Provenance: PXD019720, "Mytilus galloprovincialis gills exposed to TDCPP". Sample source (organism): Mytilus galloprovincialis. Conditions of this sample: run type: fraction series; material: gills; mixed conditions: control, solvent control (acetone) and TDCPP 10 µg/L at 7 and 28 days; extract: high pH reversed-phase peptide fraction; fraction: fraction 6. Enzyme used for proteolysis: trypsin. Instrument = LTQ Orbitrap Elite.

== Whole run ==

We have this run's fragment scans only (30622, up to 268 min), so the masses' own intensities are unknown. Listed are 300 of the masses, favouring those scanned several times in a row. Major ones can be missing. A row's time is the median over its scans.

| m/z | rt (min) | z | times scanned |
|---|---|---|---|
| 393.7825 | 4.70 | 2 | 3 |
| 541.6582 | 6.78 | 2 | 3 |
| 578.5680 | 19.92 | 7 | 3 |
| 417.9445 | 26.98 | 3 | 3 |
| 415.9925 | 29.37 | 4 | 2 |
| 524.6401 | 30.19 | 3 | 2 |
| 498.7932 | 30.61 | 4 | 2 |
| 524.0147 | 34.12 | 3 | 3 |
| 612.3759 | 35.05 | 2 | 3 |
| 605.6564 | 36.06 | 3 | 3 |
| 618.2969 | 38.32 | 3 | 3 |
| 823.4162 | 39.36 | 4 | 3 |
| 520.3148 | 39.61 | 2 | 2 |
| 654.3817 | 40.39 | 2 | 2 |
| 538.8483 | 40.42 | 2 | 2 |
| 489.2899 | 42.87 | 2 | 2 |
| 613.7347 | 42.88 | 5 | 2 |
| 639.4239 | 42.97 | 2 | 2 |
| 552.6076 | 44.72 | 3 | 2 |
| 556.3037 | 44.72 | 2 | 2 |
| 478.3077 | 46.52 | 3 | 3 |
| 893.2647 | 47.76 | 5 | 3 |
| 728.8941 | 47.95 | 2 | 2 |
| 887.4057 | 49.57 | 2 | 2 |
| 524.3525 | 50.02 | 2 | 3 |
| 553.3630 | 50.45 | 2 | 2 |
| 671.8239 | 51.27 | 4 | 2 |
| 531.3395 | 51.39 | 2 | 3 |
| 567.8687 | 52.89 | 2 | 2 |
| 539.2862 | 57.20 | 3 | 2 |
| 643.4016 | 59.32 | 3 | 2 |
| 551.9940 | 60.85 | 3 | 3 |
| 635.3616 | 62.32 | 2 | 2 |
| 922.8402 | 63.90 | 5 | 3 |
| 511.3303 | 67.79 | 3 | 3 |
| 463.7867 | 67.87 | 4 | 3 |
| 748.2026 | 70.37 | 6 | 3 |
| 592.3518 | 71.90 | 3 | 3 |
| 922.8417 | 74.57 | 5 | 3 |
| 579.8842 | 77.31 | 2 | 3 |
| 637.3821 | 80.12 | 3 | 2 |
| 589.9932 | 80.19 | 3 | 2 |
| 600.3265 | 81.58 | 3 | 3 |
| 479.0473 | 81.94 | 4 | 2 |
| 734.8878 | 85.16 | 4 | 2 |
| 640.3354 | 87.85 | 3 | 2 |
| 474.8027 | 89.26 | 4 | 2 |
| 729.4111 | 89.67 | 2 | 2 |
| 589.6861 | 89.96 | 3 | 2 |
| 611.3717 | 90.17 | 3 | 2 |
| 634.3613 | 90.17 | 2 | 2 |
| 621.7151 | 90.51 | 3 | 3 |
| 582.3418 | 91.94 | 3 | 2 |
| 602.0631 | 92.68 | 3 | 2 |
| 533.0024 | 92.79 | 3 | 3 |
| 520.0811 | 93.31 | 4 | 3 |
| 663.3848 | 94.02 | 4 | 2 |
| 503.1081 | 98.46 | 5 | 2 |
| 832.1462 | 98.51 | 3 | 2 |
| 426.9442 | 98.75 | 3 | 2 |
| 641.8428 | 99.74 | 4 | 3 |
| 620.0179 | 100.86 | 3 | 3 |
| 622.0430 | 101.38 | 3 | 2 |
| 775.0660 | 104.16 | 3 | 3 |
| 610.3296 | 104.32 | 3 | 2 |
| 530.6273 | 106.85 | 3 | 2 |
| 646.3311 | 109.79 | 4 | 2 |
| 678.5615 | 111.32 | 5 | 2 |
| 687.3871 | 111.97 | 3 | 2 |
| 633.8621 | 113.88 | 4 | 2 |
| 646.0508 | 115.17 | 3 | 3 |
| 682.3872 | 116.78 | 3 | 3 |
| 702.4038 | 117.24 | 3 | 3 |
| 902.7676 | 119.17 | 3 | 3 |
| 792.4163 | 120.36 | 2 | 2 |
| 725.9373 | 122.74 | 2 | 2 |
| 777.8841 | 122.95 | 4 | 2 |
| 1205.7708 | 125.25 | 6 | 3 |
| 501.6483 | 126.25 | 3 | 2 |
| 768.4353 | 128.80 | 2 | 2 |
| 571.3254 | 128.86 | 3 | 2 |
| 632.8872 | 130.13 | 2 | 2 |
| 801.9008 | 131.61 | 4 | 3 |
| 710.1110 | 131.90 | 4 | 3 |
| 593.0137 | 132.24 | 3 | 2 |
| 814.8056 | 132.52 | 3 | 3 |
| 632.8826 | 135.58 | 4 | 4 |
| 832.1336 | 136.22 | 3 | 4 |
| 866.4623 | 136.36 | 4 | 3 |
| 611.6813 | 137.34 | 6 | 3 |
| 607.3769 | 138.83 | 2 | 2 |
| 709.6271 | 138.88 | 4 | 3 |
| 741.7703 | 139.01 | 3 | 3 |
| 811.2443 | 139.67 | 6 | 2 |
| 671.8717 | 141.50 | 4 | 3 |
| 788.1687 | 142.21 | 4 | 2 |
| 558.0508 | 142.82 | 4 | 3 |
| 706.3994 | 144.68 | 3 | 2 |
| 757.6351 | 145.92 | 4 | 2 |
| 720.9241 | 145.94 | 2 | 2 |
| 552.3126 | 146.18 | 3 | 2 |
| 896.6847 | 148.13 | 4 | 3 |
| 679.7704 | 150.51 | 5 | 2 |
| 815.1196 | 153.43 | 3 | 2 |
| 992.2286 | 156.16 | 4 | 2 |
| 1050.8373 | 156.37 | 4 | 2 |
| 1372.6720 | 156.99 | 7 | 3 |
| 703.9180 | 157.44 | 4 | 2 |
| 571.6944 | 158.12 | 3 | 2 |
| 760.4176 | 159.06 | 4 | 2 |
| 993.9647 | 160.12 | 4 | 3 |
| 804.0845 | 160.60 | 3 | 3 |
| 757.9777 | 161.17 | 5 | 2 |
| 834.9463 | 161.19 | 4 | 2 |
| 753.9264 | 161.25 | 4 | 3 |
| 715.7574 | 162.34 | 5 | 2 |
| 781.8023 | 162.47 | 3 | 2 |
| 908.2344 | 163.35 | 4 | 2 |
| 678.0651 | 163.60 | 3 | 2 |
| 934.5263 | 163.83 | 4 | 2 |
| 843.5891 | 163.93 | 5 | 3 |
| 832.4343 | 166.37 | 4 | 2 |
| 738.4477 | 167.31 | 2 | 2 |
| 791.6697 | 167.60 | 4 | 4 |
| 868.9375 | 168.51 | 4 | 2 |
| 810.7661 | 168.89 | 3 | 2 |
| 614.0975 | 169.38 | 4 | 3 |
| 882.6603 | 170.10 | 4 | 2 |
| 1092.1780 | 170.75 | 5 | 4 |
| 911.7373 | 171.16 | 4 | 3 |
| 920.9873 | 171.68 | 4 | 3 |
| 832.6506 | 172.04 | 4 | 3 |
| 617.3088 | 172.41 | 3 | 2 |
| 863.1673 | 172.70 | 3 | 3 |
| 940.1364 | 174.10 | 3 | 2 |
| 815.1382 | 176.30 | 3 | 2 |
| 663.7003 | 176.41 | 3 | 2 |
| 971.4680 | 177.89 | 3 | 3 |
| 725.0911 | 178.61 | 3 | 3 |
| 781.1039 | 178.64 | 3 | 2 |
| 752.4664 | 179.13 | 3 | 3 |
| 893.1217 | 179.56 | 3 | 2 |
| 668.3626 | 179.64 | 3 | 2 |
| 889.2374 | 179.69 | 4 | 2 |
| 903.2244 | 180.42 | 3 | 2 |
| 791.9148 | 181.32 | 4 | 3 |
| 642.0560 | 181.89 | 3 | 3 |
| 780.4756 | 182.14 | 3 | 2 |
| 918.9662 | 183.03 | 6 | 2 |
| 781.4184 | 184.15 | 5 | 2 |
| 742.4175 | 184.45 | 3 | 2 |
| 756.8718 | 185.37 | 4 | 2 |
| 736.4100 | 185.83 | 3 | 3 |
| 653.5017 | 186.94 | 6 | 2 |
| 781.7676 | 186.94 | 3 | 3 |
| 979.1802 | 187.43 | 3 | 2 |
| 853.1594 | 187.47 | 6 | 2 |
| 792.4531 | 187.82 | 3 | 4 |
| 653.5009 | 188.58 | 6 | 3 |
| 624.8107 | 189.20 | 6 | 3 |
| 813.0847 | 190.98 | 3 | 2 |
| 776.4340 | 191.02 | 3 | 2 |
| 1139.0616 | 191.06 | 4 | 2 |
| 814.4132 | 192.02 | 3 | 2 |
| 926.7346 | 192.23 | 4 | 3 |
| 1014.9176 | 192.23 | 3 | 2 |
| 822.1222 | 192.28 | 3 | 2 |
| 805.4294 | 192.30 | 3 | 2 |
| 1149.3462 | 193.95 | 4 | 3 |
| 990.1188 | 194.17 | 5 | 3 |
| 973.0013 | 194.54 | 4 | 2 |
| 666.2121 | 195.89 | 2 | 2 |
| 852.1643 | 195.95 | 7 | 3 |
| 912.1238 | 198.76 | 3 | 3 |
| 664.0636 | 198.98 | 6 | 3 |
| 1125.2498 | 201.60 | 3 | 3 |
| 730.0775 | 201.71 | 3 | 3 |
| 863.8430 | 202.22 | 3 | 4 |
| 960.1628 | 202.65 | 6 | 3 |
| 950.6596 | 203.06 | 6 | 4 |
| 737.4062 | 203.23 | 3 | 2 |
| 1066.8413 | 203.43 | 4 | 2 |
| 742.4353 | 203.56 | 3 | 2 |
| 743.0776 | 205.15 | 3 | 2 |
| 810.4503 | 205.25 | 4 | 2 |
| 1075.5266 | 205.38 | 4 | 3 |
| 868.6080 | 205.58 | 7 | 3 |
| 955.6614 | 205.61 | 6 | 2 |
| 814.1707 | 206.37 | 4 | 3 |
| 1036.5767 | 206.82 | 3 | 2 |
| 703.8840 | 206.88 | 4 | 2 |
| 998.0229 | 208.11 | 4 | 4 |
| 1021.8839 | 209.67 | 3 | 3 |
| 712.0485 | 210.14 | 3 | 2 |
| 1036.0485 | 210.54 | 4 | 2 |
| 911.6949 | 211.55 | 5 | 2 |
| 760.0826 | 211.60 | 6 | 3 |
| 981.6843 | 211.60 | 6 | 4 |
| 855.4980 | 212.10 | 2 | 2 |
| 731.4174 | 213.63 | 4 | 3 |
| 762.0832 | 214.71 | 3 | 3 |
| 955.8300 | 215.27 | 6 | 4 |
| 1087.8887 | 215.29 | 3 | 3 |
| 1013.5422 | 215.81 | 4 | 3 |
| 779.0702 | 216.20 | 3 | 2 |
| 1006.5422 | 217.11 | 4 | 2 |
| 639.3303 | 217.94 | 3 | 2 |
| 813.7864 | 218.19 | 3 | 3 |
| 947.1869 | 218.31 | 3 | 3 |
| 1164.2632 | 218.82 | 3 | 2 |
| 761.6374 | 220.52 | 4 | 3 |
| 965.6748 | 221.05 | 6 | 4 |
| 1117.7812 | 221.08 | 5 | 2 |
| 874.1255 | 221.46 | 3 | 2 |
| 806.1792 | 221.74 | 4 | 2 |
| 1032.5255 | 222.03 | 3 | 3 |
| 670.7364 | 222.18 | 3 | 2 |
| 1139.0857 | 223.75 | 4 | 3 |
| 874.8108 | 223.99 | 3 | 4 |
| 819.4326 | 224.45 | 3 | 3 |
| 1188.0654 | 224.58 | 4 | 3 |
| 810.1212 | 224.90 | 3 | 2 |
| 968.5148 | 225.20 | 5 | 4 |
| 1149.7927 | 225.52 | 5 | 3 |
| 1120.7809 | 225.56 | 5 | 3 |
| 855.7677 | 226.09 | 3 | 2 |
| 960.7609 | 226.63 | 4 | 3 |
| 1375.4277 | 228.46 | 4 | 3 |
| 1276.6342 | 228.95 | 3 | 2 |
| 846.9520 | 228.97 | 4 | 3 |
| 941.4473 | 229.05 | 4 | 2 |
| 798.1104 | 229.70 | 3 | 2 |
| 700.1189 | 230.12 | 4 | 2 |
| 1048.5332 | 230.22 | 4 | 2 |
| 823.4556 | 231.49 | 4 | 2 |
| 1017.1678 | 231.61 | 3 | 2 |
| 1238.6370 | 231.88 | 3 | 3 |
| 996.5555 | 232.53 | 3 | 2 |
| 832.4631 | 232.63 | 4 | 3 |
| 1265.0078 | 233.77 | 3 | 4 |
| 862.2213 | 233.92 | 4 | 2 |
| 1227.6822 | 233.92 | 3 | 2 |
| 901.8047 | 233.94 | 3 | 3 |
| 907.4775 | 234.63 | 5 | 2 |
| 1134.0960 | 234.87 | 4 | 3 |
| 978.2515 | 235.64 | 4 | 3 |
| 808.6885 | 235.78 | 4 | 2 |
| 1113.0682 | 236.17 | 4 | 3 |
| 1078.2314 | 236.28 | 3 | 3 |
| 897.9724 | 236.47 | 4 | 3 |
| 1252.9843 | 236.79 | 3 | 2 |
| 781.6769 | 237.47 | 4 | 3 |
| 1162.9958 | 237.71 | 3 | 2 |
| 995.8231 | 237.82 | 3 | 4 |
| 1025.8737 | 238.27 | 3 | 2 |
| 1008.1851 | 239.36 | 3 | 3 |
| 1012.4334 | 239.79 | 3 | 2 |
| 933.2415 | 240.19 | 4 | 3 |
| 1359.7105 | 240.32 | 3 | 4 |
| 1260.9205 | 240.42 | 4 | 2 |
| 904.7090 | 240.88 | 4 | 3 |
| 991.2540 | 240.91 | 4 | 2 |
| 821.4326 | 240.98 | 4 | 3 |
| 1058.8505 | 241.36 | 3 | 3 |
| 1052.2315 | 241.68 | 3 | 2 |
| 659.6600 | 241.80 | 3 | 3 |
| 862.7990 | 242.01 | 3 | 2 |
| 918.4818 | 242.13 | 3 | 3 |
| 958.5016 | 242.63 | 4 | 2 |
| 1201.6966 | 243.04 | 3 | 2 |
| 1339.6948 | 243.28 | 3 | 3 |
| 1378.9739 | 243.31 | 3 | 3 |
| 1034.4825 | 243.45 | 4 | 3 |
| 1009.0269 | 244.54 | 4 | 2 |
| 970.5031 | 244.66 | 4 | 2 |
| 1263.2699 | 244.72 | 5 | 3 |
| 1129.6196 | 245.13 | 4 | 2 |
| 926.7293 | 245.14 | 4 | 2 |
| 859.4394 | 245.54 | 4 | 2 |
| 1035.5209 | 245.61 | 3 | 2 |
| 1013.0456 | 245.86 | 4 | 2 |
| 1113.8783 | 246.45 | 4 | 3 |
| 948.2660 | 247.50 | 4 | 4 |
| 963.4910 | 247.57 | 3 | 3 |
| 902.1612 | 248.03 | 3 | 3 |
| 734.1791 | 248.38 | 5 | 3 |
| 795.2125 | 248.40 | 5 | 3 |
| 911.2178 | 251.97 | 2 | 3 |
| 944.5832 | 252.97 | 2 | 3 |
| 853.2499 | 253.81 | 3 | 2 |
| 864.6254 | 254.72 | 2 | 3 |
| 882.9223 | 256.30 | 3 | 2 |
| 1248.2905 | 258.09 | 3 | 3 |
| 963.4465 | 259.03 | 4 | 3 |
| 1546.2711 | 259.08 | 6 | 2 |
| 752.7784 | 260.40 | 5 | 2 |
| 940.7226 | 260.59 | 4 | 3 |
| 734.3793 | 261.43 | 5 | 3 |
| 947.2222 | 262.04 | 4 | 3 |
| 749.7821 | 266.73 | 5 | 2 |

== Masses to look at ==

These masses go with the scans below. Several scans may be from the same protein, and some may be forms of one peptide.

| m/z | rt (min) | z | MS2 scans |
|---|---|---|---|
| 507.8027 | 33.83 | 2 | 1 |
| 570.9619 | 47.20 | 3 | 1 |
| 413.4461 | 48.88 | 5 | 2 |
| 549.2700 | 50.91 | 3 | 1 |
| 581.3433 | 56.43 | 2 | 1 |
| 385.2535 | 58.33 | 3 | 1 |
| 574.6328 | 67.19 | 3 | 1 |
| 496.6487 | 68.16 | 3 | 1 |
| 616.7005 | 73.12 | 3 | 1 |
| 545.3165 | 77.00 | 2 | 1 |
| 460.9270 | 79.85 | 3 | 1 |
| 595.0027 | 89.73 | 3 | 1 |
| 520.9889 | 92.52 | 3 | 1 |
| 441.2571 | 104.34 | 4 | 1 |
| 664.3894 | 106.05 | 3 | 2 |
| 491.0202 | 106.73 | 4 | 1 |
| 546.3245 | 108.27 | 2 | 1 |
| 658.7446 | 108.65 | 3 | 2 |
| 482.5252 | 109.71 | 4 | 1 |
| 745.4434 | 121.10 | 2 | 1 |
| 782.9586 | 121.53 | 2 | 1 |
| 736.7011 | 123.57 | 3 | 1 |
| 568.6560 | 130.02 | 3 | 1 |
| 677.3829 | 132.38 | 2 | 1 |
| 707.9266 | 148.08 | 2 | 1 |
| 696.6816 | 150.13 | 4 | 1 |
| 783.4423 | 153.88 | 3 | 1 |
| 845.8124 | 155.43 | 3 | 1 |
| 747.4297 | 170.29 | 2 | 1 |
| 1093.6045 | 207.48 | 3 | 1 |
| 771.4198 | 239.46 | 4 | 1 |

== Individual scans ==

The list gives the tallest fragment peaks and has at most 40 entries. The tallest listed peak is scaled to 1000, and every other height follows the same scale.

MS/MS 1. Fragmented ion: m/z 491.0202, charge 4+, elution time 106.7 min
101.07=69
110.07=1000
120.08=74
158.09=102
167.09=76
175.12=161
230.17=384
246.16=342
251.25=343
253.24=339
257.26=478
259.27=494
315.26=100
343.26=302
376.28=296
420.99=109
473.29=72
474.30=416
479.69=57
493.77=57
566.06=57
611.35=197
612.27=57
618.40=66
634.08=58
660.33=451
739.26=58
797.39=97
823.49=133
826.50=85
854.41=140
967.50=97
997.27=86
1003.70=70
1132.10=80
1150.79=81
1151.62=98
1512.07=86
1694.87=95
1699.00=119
Plausible peptides:
- [TMT6plex]-LMHQAALLGHGLEDAR (99%)
Assignments: 175.12 (y1); 246.16 (y2); 660.33 (y6); 797.39 (y7); 854.41 (y8); 967.50 (y9); 1151.62 (y11); 343.26 (b1); 474.30 (b2); 611.35 (b3); 158.09 (y1-NH3); 315.26 (a1); 101.07 (imm. Q); 110.07 (imm. H); 230.17 (intact tag)

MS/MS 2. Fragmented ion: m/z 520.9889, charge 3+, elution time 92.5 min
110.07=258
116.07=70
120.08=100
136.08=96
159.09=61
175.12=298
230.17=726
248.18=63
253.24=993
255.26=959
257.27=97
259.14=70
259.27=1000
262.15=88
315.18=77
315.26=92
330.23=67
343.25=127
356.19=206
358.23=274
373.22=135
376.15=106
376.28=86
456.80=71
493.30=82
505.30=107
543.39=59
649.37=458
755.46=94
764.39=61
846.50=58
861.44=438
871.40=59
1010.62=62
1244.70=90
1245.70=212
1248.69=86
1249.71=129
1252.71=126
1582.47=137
Plausible peptides:
- [TMT6plex]-IK[TMT6plex]PDYIPTR (99%)
Assignments: 175.12 (y1); 373.22 (y3); 649.37 (y5); 764.39 (y6); 861.44 (y7); 343.25 (b1); 456.80 (b4^2+); 259.14 (y2-NH3); 356.19 (y3-NH3); 315.26 (a1); 376.15 (int(PDY)); 136.08 (imm. Y); 230.17 (intact tag)

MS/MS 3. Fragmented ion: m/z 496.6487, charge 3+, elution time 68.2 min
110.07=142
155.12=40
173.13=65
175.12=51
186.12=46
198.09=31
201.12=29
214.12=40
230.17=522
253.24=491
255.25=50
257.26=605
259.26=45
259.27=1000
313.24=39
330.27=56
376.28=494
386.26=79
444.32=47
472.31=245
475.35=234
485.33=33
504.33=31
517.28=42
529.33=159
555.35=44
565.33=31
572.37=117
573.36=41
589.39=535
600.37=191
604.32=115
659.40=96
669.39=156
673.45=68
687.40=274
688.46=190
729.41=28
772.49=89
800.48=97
Plausible peptides: unidentified

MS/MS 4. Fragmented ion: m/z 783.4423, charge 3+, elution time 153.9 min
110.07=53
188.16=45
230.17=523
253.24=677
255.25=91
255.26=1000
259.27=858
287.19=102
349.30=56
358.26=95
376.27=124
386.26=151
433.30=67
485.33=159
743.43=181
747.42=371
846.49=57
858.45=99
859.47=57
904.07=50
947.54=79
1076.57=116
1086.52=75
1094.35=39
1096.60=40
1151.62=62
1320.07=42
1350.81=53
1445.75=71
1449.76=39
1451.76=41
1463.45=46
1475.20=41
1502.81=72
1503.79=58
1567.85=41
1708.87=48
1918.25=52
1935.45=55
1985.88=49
Plausible peptides:
- [TMT6plex]-GVVFDVTEGK[TMT6plex]DFYGK[TMT6plex] (99%)
Assignments: 376.27 (y1); 433.30 (y2); 743.43 (y4); 858.45 (y5); 1502.81 (y9); 287.19 (b1); 386.26 (b2); 485.33 (b3); 747.42 (b5); 846.49 (b6); 947.54 (b7); 1076.57 (b8); 358.26 (a2); 230.17 (intact tag)

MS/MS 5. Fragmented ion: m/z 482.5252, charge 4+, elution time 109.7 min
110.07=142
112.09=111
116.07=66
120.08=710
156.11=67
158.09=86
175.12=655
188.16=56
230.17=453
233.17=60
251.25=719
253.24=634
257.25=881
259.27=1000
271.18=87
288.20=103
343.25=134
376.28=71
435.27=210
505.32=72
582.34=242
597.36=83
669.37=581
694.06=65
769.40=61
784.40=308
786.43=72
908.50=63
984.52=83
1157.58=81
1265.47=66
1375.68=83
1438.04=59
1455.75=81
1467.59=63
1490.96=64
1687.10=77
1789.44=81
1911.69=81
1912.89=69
Plausible peptides:
- [TMT6plex]-LRDGDK[TMT6plex]DSFFLR (99%)
Assignments: 175.12 (y1); 288.20 (y2); 435.27 (y3); 582.34 (y4); 669.37 (y5); 784.40 (y6); 343.25 (b1); 786.43 (b5); 158.09 (y1-NH3); 271.18 (y2-NH3); 597.36 (b3-NH3); 769.40 (b5-NH3); 112.09 (imm. R-NH3); 120.08 (imm. F); 230.17 (intact tag)

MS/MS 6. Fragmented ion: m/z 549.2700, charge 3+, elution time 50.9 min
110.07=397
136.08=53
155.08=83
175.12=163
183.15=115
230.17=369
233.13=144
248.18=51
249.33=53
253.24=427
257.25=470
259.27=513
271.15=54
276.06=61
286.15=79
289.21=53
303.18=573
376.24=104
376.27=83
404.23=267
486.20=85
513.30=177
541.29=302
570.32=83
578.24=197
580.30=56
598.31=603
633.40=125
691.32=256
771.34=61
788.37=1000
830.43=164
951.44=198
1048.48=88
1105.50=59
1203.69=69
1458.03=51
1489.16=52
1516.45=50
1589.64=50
Plausible peptides:
- [TMT6plex]-SSHGPYPLC[Carbamidomethyl]DQR (99%)
Assignments: 175.12 (y1); 303.18 (y2); 578.24 (y4); 691.32 (y5); 788.37 (y6); 951.44 (y7); 1105.50 (y9); 404.23 (b2); 541.29 (b3); 271.15 (b3^2+); 598.31 (b4); 286.15 (y2-NH3); 771.34 (y6-NH3); 580.30 (b4-H2O); 289.21 (a1); 376.24 (a2); 513.30 (a3); 570.32 (a4); 155.08 (int(GP)); 276.06 (int(C[Carbamidomethyl]D)); 486.20 (int(PLC[Carbamidomethyl]D)); 110.07 (imm. H); 136.08 (imm. Y); 230.17 (intact tag)

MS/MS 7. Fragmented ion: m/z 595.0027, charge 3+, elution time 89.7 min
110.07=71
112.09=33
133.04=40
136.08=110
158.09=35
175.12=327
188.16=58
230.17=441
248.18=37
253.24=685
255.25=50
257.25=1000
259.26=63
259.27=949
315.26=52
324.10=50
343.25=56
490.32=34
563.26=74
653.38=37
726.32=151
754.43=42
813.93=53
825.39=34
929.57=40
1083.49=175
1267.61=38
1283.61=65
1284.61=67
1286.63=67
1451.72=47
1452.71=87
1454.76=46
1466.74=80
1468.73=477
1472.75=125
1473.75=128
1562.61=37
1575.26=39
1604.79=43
Plausible peptides:
- [TMT6plex]-IK[TMT6plex]GNSVYC[Carbamidomethyl]LDR (99%)
Assignments: 175.12 (y1); 563.26 (y4); 726.32 (y5); 825.39 (y6); 1083.49 (y9); 343.25 (b1); 158.09 (y1-NH3); 315.26 (a1); 112.09 (imm. R-NH3); 133.04 (imm. C(cam)); 136.08 (imm. Y); 230.17 (intact tag)

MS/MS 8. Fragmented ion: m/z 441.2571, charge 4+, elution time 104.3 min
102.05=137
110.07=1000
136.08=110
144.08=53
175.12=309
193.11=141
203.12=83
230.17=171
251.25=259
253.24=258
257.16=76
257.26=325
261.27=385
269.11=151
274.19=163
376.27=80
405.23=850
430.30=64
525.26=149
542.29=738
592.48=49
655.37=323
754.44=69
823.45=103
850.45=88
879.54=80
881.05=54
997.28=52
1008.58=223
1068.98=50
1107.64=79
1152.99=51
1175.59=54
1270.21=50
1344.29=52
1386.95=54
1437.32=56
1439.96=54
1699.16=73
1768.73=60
Plausible peptides:
- [TMT6plex]-K[TMT6plex]YEEVLHMVR (99%)
Assignments: 175.12 (y1); 274.19 (y2); 405.23 (y3); 542.29 (y4); 655.37 (y5); 754.44 (y6); 1175.59 (y9); 879.54 (b3); 1008.58 (b4); 1107.64 (b5); 257.16 (y2-NH3); 525.26 (y4-NH3); 269.11 (int(HM)); 102.05 (imm. E); 110.07 (imm. H); 136.08 (imm. Y); 230.17 (intact tag)

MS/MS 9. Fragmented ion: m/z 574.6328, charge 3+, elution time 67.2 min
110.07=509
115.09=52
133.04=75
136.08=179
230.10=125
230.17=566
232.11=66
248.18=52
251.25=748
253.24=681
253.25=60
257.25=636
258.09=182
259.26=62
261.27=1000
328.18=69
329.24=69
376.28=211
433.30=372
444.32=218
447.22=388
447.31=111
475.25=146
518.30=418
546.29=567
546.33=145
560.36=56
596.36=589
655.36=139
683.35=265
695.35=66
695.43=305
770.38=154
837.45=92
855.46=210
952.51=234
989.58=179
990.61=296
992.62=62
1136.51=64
Plausible peptides:
- [TMT6plex]-GC[Carbamidomethyl]VHSPC[Carbamidomethyl]VYGK[TMT6plex] (99%)
Assignments: 376.28 (y1); 433.30 (y2); 596.36 (y3); 695.43 (y4); 855.46 (y5); 952.51 (y6); 447.22 (b2); 546.29 (b3); 683.35 (b4); 770.38 (b5); 518.30 (a3); 655.36 (a4); 230.10 (int(PC[Carbamidomethyl]-CO)); 258.09 (int(PC[Carbamidomethyl])); 110.07 (imm. H); 133.04 (imm. C(cam)); 136.08 (imm. Y); 230.17 (intact tag)

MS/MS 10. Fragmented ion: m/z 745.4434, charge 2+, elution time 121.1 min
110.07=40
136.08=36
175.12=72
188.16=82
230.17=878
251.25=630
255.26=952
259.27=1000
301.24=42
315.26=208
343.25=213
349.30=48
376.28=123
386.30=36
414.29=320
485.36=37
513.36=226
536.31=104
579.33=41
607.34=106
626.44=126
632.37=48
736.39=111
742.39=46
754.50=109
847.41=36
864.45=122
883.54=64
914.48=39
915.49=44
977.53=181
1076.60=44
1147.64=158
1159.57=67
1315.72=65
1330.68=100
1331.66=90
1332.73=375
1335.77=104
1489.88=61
Plausible peptides:
- [TMT6plex]-IAVLQEAC[Carbamidomethyl]K[TMT6plex] (99%)
Assignments: 376.28 (y1); 536.31 (y2); 607.34 (y3); 736.39 (y4); 864.45 (y5); 977.53 (y6); 1076.60 (y7); 1147.64 (y8); 343.25 (b1); 414.29 (b2); 513.36 (b3); 626.44 (b4); 754.50 (b5); 883.54 (b6); 847.41 (y5-NH3); 315.26 (a1); 386.30 (a2); 485.36 (a3); 1489.88 (p); 230.17 (intact tag)

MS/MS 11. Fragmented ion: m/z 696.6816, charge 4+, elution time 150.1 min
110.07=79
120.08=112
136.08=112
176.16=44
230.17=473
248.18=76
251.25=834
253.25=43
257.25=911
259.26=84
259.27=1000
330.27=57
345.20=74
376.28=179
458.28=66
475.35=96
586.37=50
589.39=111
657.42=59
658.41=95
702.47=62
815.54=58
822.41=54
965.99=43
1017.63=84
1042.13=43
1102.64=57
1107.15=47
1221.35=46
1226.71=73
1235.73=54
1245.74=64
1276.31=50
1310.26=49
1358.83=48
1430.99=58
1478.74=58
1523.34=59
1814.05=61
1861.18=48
Plausible peptides:
- [TMT6plex]-DLK[TMT6plex]PENLLLDDK[TMT6plex]LNVK[TMT6plex] (90%)
Assignments: 376.28 (y1); 475.35 (y2); 589.39 (y3); 702.47 (y4); 345.20 (b1); 458.28 (b2); 815.54 (b3); 230.17 (intact tag)

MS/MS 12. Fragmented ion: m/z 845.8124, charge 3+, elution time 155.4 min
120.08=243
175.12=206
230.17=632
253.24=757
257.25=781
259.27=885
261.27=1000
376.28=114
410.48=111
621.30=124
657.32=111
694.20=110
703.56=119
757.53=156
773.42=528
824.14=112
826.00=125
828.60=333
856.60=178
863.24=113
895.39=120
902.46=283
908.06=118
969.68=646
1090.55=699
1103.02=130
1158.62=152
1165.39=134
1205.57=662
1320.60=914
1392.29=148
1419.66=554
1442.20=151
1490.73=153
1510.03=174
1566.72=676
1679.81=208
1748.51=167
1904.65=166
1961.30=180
Plausible peptides:
- [TMT6plex]-K[TMT6plex]LGVLFVDDSTESINNAVR (99%)
Assignments: 175.12 (y1); 773.42 (y7); 902.46 (y8); 1090.55 (y10); 1205.57 (y11); 1320.60 (y12); 1419.66 (y13); 1566.72 (y14); 1679.81 (y15); 757.53 (b3); 856.60 (b4); 969.68 (b5); 828.60 (a4); 120.08 (imm. F); 230.17 (intact tag)

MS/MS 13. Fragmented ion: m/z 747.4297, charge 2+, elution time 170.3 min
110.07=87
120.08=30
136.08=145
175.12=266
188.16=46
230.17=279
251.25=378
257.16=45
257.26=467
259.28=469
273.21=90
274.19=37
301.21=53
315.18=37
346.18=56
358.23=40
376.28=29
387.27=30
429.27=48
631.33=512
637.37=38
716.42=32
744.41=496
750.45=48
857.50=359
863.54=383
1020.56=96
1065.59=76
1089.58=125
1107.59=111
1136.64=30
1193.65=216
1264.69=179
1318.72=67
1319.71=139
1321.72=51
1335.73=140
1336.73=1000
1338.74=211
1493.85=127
Plausible peptides:
- [TMT6plex]-AGASDLLYSLVR (99%)
Assignments: 175.12 (y1); 274.19 (y2); 387.27 (y3); 637.37 (y5); 750.45 (y6); 863.54 (y7); 1065.59 (y9); 1136.64 (y10); 1193.65 (y11); 301.21 (b1); 358.23 (b2); 429.27 (b3); 631.33 (b5); 744.41 (b6); 857.50 (b7); 1020.56 (b8); 1107.59 (b9); 257.16 (y2-NH3); 1089.58 (b9-H2O); 273.21 (a1); 716.42 (a6); 1493.85 (p); 136.08 (imm. Y); 230.17 (intact tag)

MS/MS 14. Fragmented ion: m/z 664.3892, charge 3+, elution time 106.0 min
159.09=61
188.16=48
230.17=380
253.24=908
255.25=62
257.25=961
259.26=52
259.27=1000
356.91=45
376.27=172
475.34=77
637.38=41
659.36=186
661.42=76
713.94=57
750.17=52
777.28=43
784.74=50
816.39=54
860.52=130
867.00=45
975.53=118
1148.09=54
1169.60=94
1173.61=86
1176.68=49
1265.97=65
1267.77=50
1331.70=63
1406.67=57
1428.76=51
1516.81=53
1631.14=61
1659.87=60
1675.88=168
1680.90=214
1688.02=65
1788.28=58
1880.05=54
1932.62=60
Plausible peptides:
- [TMT6plex]-SNLDK[TMT6plex]DGAAWVK[TMT6plex] (90%)
Assignments: 376.27 (y1); 475.34 (y2); 661.42 (y3); 860.52 (y6); 975.53 (y7); 659.36 (b4); 1516.81 (b10); 159.09 (imm. W); 230.17 (intact tag)

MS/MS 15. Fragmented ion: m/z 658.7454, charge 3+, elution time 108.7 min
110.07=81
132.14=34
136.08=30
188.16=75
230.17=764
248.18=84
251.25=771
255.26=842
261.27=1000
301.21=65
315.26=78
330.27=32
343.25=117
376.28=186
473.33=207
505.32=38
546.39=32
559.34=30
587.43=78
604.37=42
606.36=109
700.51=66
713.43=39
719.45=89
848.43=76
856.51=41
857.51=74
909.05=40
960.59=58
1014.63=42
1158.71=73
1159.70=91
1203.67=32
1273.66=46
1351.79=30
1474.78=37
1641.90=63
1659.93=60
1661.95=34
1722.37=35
Plausible peptides:
- [TMT6plex]-AIK[TMT6plex]QDLQLTEK[TMT6plex] (90%)
Assignments: 376.28 (y1); 505.32 (y2); 606.36 (y3); 719.45 (y4); 960.59 (y6); 1203.67 (y8); 301.21 (b1); 1014.63 (b5); 230.17 (intact tag)

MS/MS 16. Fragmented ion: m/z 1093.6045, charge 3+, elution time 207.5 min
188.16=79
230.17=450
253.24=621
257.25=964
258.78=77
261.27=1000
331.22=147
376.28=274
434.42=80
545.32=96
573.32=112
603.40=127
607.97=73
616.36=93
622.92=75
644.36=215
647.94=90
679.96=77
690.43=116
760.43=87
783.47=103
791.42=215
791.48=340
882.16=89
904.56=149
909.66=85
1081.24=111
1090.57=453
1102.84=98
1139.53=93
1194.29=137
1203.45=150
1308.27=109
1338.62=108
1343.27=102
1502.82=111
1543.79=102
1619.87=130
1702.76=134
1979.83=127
Plausible peptides:
- [TMT6plex]-TQNAFLADVK[TMT6plex]DVAENNWITSNLK[TMT6plex] (90%)
Assignments: 376.28 (y1); 603.40 (y3); 690.43 (y4); 791.48 (y5); 904.56 (y6); 331.22 (b1); 573.32 (b3); 644.36 (b4); 791.42 (b5); 1090.57 (b8); 545.32 (a3); 616.36 (a4); 230.17 (intact tag)

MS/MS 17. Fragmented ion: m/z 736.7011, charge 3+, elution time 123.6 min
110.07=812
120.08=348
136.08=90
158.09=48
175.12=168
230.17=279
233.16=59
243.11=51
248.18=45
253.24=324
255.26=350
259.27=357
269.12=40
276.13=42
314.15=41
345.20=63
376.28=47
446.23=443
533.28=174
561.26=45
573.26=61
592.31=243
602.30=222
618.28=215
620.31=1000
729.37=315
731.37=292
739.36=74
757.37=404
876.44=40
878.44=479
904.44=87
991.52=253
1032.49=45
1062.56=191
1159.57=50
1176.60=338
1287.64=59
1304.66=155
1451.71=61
Plausible peptides:
- [TMT6plex]-DTSSHFQNALFLGDAAER (99%)
Assignments: 175.12 (y1); 446.23 (y4); 561.26 (y5); 618.28 (y6); 731.37 (y7); 878.44 (y8); 991.52 (y9); 1062.56 (y10); 1176.60 (y11); 1304.66 (y12); 345.20 (b1); 533.28 (b3); 620.31 (b4); 757.37 (b5); 904.44 (b6); 1032.49 (b7); 158.09 (y1-NH3); 1159.57 (y11-NH3); 1287.64 (y12-NH3); 602.30 (b4-H2O); 592.31 (a4); 729.37 (a5); 876.44 (a6); 243.11 (int(QN)); 276.13 (int(FQ)); 314.15 (int(QNA)); 110.07 (imm. H); 120.08 (imm. F); 230.17 (intact tag)

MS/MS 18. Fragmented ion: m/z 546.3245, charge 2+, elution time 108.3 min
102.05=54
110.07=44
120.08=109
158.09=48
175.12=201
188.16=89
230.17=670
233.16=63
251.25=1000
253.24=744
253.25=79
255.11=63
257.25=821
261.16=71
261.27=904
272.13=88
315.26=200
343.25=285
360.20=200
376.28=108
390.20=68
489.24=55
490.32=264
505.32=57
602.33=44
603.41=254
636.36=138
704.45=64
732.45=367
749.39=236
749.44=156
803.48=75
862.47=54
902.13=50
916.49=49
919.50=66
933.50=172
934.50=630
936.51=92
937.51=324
Plausible peptides:
- [TMT6plex]-LFIEANR (99%)
Assignments: 175.12 (y1); 360.20 (y3); 489.24 (y4); 602.33 (y5); 749.39 (y6); 343.25 (b1); 490.32 (b2); 603.41 (b3); 732.45 (b4); 803.48 (b5); 158.09 (y1-NH3); 272.13 (y2-NH3); 315.26 (a1); 704.45 (a4); 390.20 (int(FIE)); 102.05 (imm. E); 120.08 (imm. F); 230.17 (intact tag)

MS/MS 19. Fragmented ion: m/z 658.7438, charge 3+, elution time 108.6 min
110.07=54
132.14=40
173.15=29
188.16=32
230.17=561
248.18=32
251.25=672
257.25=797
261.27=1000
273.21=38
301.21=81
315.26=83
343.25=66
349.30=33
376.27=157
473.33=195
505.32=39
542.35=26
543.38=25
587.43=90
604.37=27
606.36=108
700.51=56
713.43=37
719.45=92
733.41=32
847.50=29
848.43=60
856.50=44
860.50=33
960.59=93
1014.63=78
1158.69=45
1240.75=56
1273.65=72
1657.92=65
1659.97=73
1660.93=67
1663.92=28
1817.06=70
Same precursor as scan 15 and at about the same time. Recurring here: that scan's b1, b5, y1, y2, y3, y4 and y6.
Plausible peptides:
- [TMT6plex]-AIK[TMT6plex]QDLQLTEK[TMT6plex] (90%)
Assignments: 376.27 (y1); 505.32 (y2); 606.36 (y3); 719.45 (y4); 847.50 (y5); 960.59 (y6); 301.21 (b1); 1014.63 (b5); 273.21 (a1); 230.17 (intact tag)

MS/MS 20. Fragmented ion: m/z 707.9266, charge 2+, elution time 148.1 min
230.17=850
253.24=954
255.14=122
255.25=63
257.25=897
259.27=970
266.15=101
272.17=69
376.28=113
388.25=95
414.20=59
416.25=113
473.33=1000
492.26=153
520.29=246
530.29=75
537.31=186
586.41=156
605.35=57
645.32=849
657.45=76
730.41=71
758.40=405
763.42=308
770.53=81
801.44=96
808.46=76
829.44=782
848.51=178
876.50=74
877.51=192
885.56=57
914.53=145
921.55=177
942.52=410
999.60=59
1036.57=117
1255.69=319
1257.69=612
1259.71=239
Plausible peptides:
- [TMT6plex]-WNDLALPK[TMT6plex] (99%)
Assignments: 376.28 (y1); 473.33 (y2); 586.41 (y3); 657.45 (y4); 770.53 (y5); 885.56 (y6); 999.60 (y7); 416.25 (b1); 530.29 (b2); 645.32 (b3); 758.40 (b4); 829.44 (b5); 942.52 (b6); 388.25 (a1); 730.41 (a4); 914.53 (a6); 414.20 (int(NDLA)); 230.17 (intact tag)
Likely also present: [TMT6plex]-FDLTGIPPAPR (2+), giving 272.17 (y2); 492.26 (b2); 537.31 (y5); 605.35 (b3); 763.42 (b5); 876.50 (b6); 921.55 (y9); 1036.57 (y10)

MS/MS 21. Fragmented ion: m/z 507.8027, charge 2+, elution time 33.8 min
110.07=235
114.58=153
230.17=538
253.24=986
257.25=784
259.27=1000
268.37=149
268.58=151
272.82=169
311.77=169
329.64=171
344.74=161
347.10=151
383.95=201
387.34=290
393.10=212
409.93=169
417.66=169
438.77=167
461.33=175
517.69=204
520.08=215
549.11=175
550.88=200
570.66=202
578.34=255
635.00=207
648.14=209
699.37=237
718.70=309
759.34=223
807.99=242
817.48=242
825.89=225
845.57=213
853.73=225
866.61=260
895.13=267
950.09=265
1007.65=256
Plausible peptides: unidentified

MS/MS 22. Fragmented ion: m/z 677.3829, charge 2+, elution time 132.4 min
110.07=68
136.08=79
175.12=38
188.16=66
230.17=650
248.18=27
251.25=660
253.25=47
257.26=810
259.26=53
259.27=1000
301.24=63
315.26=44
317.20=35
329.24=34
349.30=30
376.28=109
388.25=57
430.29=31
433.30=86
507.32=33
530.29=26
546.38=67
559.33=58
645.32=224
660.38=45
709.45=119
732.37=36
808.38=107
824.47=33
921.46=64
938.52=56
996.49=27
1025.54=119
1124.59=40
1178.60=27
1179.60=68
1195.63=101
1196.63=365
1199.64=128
Plausible peptides:
- [TMT6plex]-WNDYLGK[TMT6plex] (99%)
Assignments: 376.28 (y1); 433.30 (y2); 546.38 (y3); 709.45 (y4); 824.47 (y5); 938.52 (y6); 530.29 (b2); 645.32 (b3); 808.38 (b4); 921.46 (b5); 388.25 (a1); 136.08 (imm. Y); 230.17 (intact tag)

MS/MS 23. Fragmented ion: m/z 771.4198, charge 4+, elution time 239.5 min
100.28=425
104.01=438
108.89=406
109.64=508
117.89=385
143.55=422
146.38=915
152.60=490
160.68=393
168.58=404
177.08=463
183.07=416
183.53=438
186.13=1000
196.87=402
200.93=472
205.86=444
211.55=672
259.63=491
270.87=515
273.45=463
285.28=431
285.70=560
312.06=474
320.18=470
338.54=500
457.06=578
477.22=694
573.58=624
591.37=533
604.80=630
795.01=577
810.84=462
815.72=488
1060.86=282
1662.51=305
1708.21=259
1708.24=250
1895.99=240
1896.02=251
Plausible peptides: unidentified

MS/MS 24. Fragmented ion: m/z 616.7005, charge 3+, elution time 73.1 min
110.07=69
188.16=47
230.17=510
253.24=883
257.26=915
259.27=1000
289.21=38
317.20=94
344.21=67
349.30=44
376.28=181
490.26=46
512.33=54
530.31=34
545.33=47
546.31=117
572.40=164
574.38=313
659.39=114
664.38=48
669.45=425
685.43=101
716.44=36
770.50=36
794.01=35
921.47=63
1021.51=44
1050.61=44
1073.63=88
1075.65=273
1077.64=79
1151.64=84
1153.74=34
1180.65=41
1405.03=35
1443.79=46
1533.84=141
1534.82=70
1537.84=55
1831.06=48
Plausible peptides:
- [TMT6plex]-SMSK[TMT6plex]GETPPVK[TMT6plex] (90%)
Assignments: 376.28 (y1); 572.40 (y3); 669.45 (y4); 770.50 (y5); 317.20 (b1); 289.21 (a1); 230.17 (intact tag)

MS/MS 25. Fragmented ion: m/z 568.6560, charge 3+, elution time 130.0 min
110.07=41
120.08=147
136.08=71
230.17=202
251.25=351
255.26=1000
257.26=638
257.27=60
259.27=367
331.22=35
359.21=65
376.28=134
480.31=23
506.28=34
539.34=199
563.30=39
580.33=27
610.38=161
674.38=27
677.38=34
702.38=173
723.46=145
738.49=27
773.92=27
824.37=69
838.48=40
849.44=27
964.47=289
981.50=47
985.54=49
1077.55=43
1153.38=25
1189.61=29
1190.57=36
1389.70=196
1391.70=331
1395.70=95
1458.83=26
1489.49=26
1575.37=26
Plausible peptides:
- [TMT6plex]-EFGRFDLAYK[TMT6plex] (99%)
Assignments: 376.28 (y1); 539.34 (y2); 610.38 (y3); 723.46 (y4); 838.48 (y5); 985.54 (y6); 359.21 (b1); 506.28 (b2); 563.30 (b3); 981.50 (b6); 702.38 (b4-NH3); 849.44 (b5-NH3); 964.47 (b6-NH3); 1077.55 (b7-NH3); 331.22 (a1); 120.08 (imm. F); 136.08 (imm. Y); 230.17 (intact tag)

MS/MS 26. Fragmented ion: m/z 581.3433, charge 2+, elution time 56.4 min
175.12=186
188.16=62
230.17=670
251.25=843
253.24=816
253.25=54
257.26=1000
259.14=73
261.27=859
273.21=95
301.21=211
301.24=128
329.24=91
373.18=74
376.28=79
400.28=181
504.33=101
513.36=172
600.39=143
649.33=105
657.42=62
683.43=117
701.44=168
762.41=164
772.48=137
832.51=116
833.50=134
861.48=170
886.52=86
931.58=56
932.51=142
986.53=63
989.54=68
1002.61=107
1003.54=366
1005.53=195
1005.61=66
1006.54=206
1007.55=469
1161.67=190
Plausible peptides:
- [TMT6plex]-AVLSTANTR (99%)
Assignments: 175.12 (y1); 649.33 (y6); 762.41 (y7); 861.48 (y8); 301.21 (b1); 400.28 (b2); 513.36 (b3); 600.39 (b4); 701.44 (b5); 772.48 (b6); 886.52 (b7); 259.14 (y2-NH3); 373.18 (y3-NH3); 683.43 (b5-H2O); 273.21 (a1); 1161.67 (p); 230.17 (intact tag)

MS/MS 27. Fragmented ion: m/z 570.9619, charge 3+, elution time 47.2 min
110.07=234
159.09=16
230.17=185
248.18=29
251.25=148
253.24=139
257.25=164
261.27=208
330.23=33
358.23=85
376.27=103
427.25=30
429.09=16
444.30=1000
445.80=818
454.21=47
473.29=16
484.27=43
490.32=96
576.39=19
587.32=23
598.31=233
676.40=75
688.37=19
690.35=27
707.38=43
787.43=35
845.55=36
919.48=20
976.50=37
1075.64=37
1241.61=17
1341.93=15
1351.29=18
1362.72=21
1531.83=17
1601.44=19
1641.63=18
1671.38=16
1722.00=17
Plausible peptides:
- [TMT6plex]-QS[Dehydrated]GNHGDQWNK[TMT6plex] (90%)
Assignments: 376.27 (y1); 490.32 (y2); 676.40 (y3); 919.48 (y5); 976.50 (y6); 358.23 (b1); 427.25 (b2); 484.27 (b3); 598.31 (b4); 454.21 (b7^2+); 473.29 (y2-NH3); 787.43 (y4-NH3); 330.23 (a1); 110.07 (imm. H); 159.09 (imm. W); 230.17 (intact tag)

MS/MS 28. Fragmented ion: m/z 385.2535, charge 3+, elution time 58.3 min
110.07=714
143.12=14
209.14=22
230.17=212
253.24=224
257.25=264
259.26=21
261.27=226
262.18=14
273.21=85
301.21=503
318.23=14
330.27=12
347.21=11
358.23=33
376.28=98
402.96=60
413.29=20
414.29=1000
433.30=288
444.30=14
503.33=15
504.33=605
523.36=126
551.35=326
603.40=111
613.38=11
Plausible peptides:
- [TMT6plex]-AIHVAGK[TMT6plex] (99%)
Assignments: 376.28 (y1); 433.30 (y2); 504.33 (y3); 603.40 (y4); 301.21 (b1); 414.29 (b2); 551.35 (b3); 273.21 (a1); 523.36 (a3); 110.07 (imm. H); 230.17 (intact tag)

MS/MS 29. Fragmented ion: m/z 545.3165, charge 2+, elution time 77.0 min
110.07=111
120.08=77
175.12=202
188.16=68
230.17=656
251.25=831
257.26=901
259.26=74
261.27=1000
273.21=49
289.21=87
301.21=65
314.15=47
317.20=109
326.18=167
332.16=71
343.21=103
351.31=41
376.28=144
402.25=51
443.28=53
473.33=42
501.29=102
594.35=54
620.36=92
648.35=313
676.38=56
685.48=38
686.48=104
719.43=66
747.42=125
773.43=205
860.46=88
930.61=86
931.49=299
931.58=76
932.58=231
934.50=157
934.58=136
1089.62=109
Plausible peptides:
- [TMT6plex]-SPSFVPAR (99%)
Assignments: 175.12 (y1); 343.21 (y3); 676.38 (y6); 773.43 (y7); 317.20 (b1); 501.29 (b3); 648.35 (b4); 747.42 (b5); 326.18 (y3-NH3); 289.21 (a1); 620.36 (a4); 719.43 (a5); 1089.62 (p); 314.15 (int(PSF-H2O)); 332.16 (int(PSF)); 120.08 (imm. F); 230.17 (intact tag)

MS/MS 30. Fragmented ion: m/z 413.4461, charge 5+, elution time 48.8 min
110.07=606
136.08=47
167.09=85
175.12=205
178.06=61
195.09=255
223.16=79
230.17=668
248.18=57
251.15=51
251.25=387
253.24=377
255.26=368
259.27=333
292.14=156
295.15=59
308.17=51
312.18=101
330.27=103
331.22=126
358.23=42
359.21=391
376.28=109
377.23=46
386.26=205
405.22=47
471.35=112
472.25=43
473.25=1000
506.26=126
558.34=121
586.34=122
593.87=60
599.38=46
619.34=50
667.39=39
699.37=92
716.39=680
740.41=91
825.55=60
Plausible peptides:
- [TMT6plex]-ENIPGHLK[TMT6plex]PLGHHR (99%)
Assignments: 175.12 (y1); 312.18 (y2); 506.26 (y4); 619.34 (y5); 716.39 (y6); 593.87 (y8^2+); 359.21 (b1); 473.25 (b2); 586.34 (b3); 740.41 (b5); 295.15 (y2-NH3); 699.37 (y6-NH3); 331.22 (a1); 558.34 (a3); 167.09 (int(GH-CO)); 195.09 (int(GH)); 223.16 (int(HL-CO)); 251.15 (int(HL)); 292.14 (int(PGH)); 308.17 (int(GHL)); 405.22 (int(IPGH)); 471.35 (int(LK[TMT6plex])); 110.07 (imm. H); 230.17 (intact tag)

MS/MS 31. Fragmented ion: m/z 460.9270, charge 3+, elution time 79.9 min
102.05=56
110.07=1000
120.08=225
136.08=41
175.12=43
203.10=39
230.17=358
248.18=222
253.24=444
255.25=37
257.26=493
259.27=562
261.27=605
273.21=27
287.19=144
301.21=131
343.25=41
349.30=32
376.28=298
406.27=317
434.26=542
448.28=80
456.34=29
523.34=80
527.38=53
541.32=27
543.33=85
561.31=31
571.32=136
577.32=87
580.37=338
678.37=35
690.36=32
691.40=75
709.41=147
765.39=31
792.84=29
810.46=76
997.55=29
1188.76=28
Plausible peptides: not identified

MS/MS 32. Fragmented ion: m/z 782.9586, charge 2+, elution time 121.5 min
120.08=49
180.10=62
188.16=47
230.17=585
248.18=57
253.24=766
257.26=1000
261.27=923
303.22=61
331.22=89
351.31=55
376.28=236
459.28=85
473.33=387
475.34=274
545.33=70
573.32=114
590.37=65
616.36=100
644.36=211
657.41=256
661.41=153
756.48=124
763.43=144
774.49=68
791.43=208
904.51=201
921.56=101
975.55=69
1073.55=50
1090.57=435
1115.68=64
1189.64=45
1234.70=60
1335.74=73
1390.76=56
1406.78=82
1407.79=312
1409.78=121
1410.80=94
Against scan 16, this peptide measures about 1713.89 Da lighter. Shared peaks include that scan's b1, b3, b4, b5, b8 and y1.
Plausible peptides:
- [TMT6plex]-TQNAFLADVK[TMT6plex] (99%)
Assignments: 376.28 (y1); 475.34 (y2); 590.37 (y3); 661.41 (y4); 774.49 (y5); 921.56 (y6); 1234.70 (y9); 331.22 (b1); 459.28 (b2); 573.32 (b3); 644.36 (b4); 791.43 (b5); 904.51 (b6); 975.55 (b7); 1090.57 (b8); 1189.64 (b9); 756.48 (y5-H2O); 1073.55 (b8-NH3); 303.22 (a1); 545.33 (a3); 616.36 (a4); 763.43 (a5); 120.08 (imm. F); 230.17 (intact tag)

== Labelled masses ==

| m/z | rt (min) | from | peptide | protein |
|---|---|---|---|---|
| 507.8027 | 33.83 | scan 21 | not assigned | - |
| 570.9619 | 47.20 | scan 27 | [TMT6plex]-QS[Dehydrated]GNHGDQWNK[TMT6plex] | Metalloendopeptidase (A0A8B6BG18) |
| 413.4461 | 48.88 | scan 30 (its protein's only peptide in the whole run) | [TMT6plex]-ENIPGHLK[TMT6plex]PLGHHR | Lysine-specific demethylase 8 (A0A8B6EKY0) (rests on one peptide) |
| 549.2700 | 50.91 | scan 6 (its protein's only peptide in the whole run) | [TMT6plex]-SSHGPYPLC[Carbamidomethyl]DQR | Lysophospholipase III (A0A8B6FFE2) (rests on one peptide) |
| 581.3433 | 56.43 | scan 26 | [TMT6plex]-AVLSTANTR | Metalloendopeptidase (A0A8B6BG18) |
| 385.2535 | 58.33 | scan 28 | [TMT6plex]-AIHVAGK[TMT6plex] | C-type lectin domain-containing protein (A0A8B6DQ42) |
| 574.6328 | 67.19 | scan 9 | [TMT6plex]-GC[Carbamidomethyl]VHSPC[Carbamidomethyl]VYGK[TMT6plex] | Metalloendopeptidase (A0A8B6BG18) |
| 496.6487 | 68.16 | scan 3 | not assigned | - |
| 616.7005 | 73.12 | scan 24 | [TMT6plex]-SMSK[TMT6plex]GETPPVK[TMT6plex] | Ropporin-1-like protein (A0A8B6FG53) |
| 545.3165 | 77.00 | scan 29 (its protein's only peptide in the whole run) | [TMT6plex]-SPSFVPAR | Uncharacterized protein (A0A8B6EQ58) (rests on one peptide) |
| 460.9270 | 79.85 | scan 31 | not assigned | - |
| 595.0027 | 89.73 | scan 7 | [TMT6plex]-IK[TMT6plex]GNSVYC[Carbamidomethyl]LDR | Coatomer subunit alpha (A0A8B6EAM9) |
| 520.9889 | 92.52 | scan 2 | [TMT6plex]-IK[TMT6plex]PDYIPTR | Dynein heavy chain, axonemal (A0A8B6BDQ5) |
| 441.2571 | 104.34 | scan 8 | [TMT6plex]-K[TMT6plex]YEEVLHMVR | Coatomer subunit alpha (A0A8B6EAM9) |
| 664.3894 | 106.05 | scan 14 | [TMT6plex]-SNLDK[TMT6plex]DGAAWVK[TMT6plex] | Sterol carrier protein 2 (A0A8B6FV39) |
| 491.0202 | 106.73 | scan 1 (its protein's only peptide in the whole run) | [TMT6plex]-LMHQAALLGHGLEDAR | thioredoxin-disulfide reductase (NADPH) (A0A8B6BUY9) (rests on one peptide) |
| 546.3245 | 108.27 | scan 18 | [TMT6plex]-LFIEANR | Metalloendopeptidase (A0A8B6BG18) |
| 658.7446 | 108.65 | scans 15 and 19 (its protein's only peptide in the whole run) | [TMT6plex]-AIK[TMT6plex]QDLQLTEK[TMT6plex] | TIR domain-containing protein (A0A8B6CRQ5) (rests on one peptide) |
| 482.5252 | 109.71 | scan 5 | [TMT6plex]-LRDGDK[TMT6plex]DSFFLR | Metabotropic glutamate receptor 2/3 (A0A8B6FUF6) |
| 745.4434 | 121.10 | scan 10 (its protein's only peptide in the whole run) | [TMT6plex]-IAVLQEAC[Carbamidomethyl]K[TMT6plex] | TIR domain-containing protein (A0A8B6D7I4) (rests on one peptide) |
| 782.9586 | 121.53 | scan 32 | [TMT6plex]-TQNAFLADVK[TMT6plex] | C-type lectin domain-containing protein (A0A8B6DQ42) |
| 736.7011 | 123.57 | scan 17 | [TMT6plex]-DTSSHFQNALFLGDAAER | Coatomer subunit alpha (A0A8B6EAM9) |
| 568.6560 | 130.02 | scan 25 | [TMT6plex]-EFGRFDLAYK[TMT6plex] | Fucolectin tachylectin-4 pentraxin-1 domain-containing protein (A0A8B6E4M4) |
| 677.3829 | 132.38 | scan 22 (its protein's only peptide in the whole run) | [TMT6plex]-WNDYLGK[TMT6plex] | Glutathione S-transferase (A0A8B6BET0) (rests on one peptide) |
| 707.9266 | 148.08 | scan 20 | [TMT6plex]-WNDLALPK[TMT6plex] | Ropporin-1-like protein (A0A8B6FG53) |
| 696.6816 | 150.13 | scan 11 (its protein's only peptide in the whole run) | [TMT6plex]-DLK[TMT6plex]PENLLLDDK[TMT6plex]LNVK[TMT6plex] | non-specific serine/threonine protein kinase (A0A8B6FYR4) (rests on one peptide) |
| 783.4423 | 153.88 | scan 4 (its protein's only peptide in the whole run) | [TMT6plex]-GVVFDVTEGK[TMT6plex]DFYGK[TMT6plex] | Cytochrome b5 heme-binding domain-containing protein (A0A8B6EGJ7) (rests on one peptide) |
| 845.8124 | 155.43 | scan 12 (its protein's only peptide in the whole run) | [TMT6plex]-K[TMT6plex]LGVLFVDDSTESINNAVR | VWFA domain-containing protein (A0A8B6CQI1) (rests on one peptide) |
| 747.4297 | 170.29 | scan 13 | [TMT6plex]-AGASDLLYSLVR | 26S proteasome regulatory subunit N6 (A0A8B6CCJ8) |
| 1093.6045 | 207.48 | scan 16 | [TMT6plex]-TQNAFLADVK[TMT6plex]DVAENNWITSNLK[TMT6plex] | C-type lectin domain-containing protein (A0A8B6DQ42) |
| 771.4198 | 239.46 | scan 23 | not assigned | - |

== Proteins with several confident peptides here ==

- Scans 7, 8 and 17: 3 peptides of Coatomer subunit alpha (MGAL_10B085042, A0A8B6EAM9). These scans cover residues 575-585, 609-618 and 730-747 of its 1225 residues.
- Scans 9, 18, 26 and 27: 4 peptides of Metalloendopeptidase (MGAL_10B067281, A0A8B6BG18). These scans cover residues 302-312, 630-640, 653-659 and 824-832 of its 919 residues.
- Scans 16, 28 and 32: 3 peptides of C-type lectin domain-containing protein (MGAL_10B066371, A0A8B6DQ42). These scans cover residues 78-100 and 153-159 of its 184 residues.
- Scans 20 and 24: 2 peptides of Ropporin-1-like protein (MGAL_10B036629, A0A8B6FG53). These scans cover residues 50-60 and 103-110 of its 223 residues.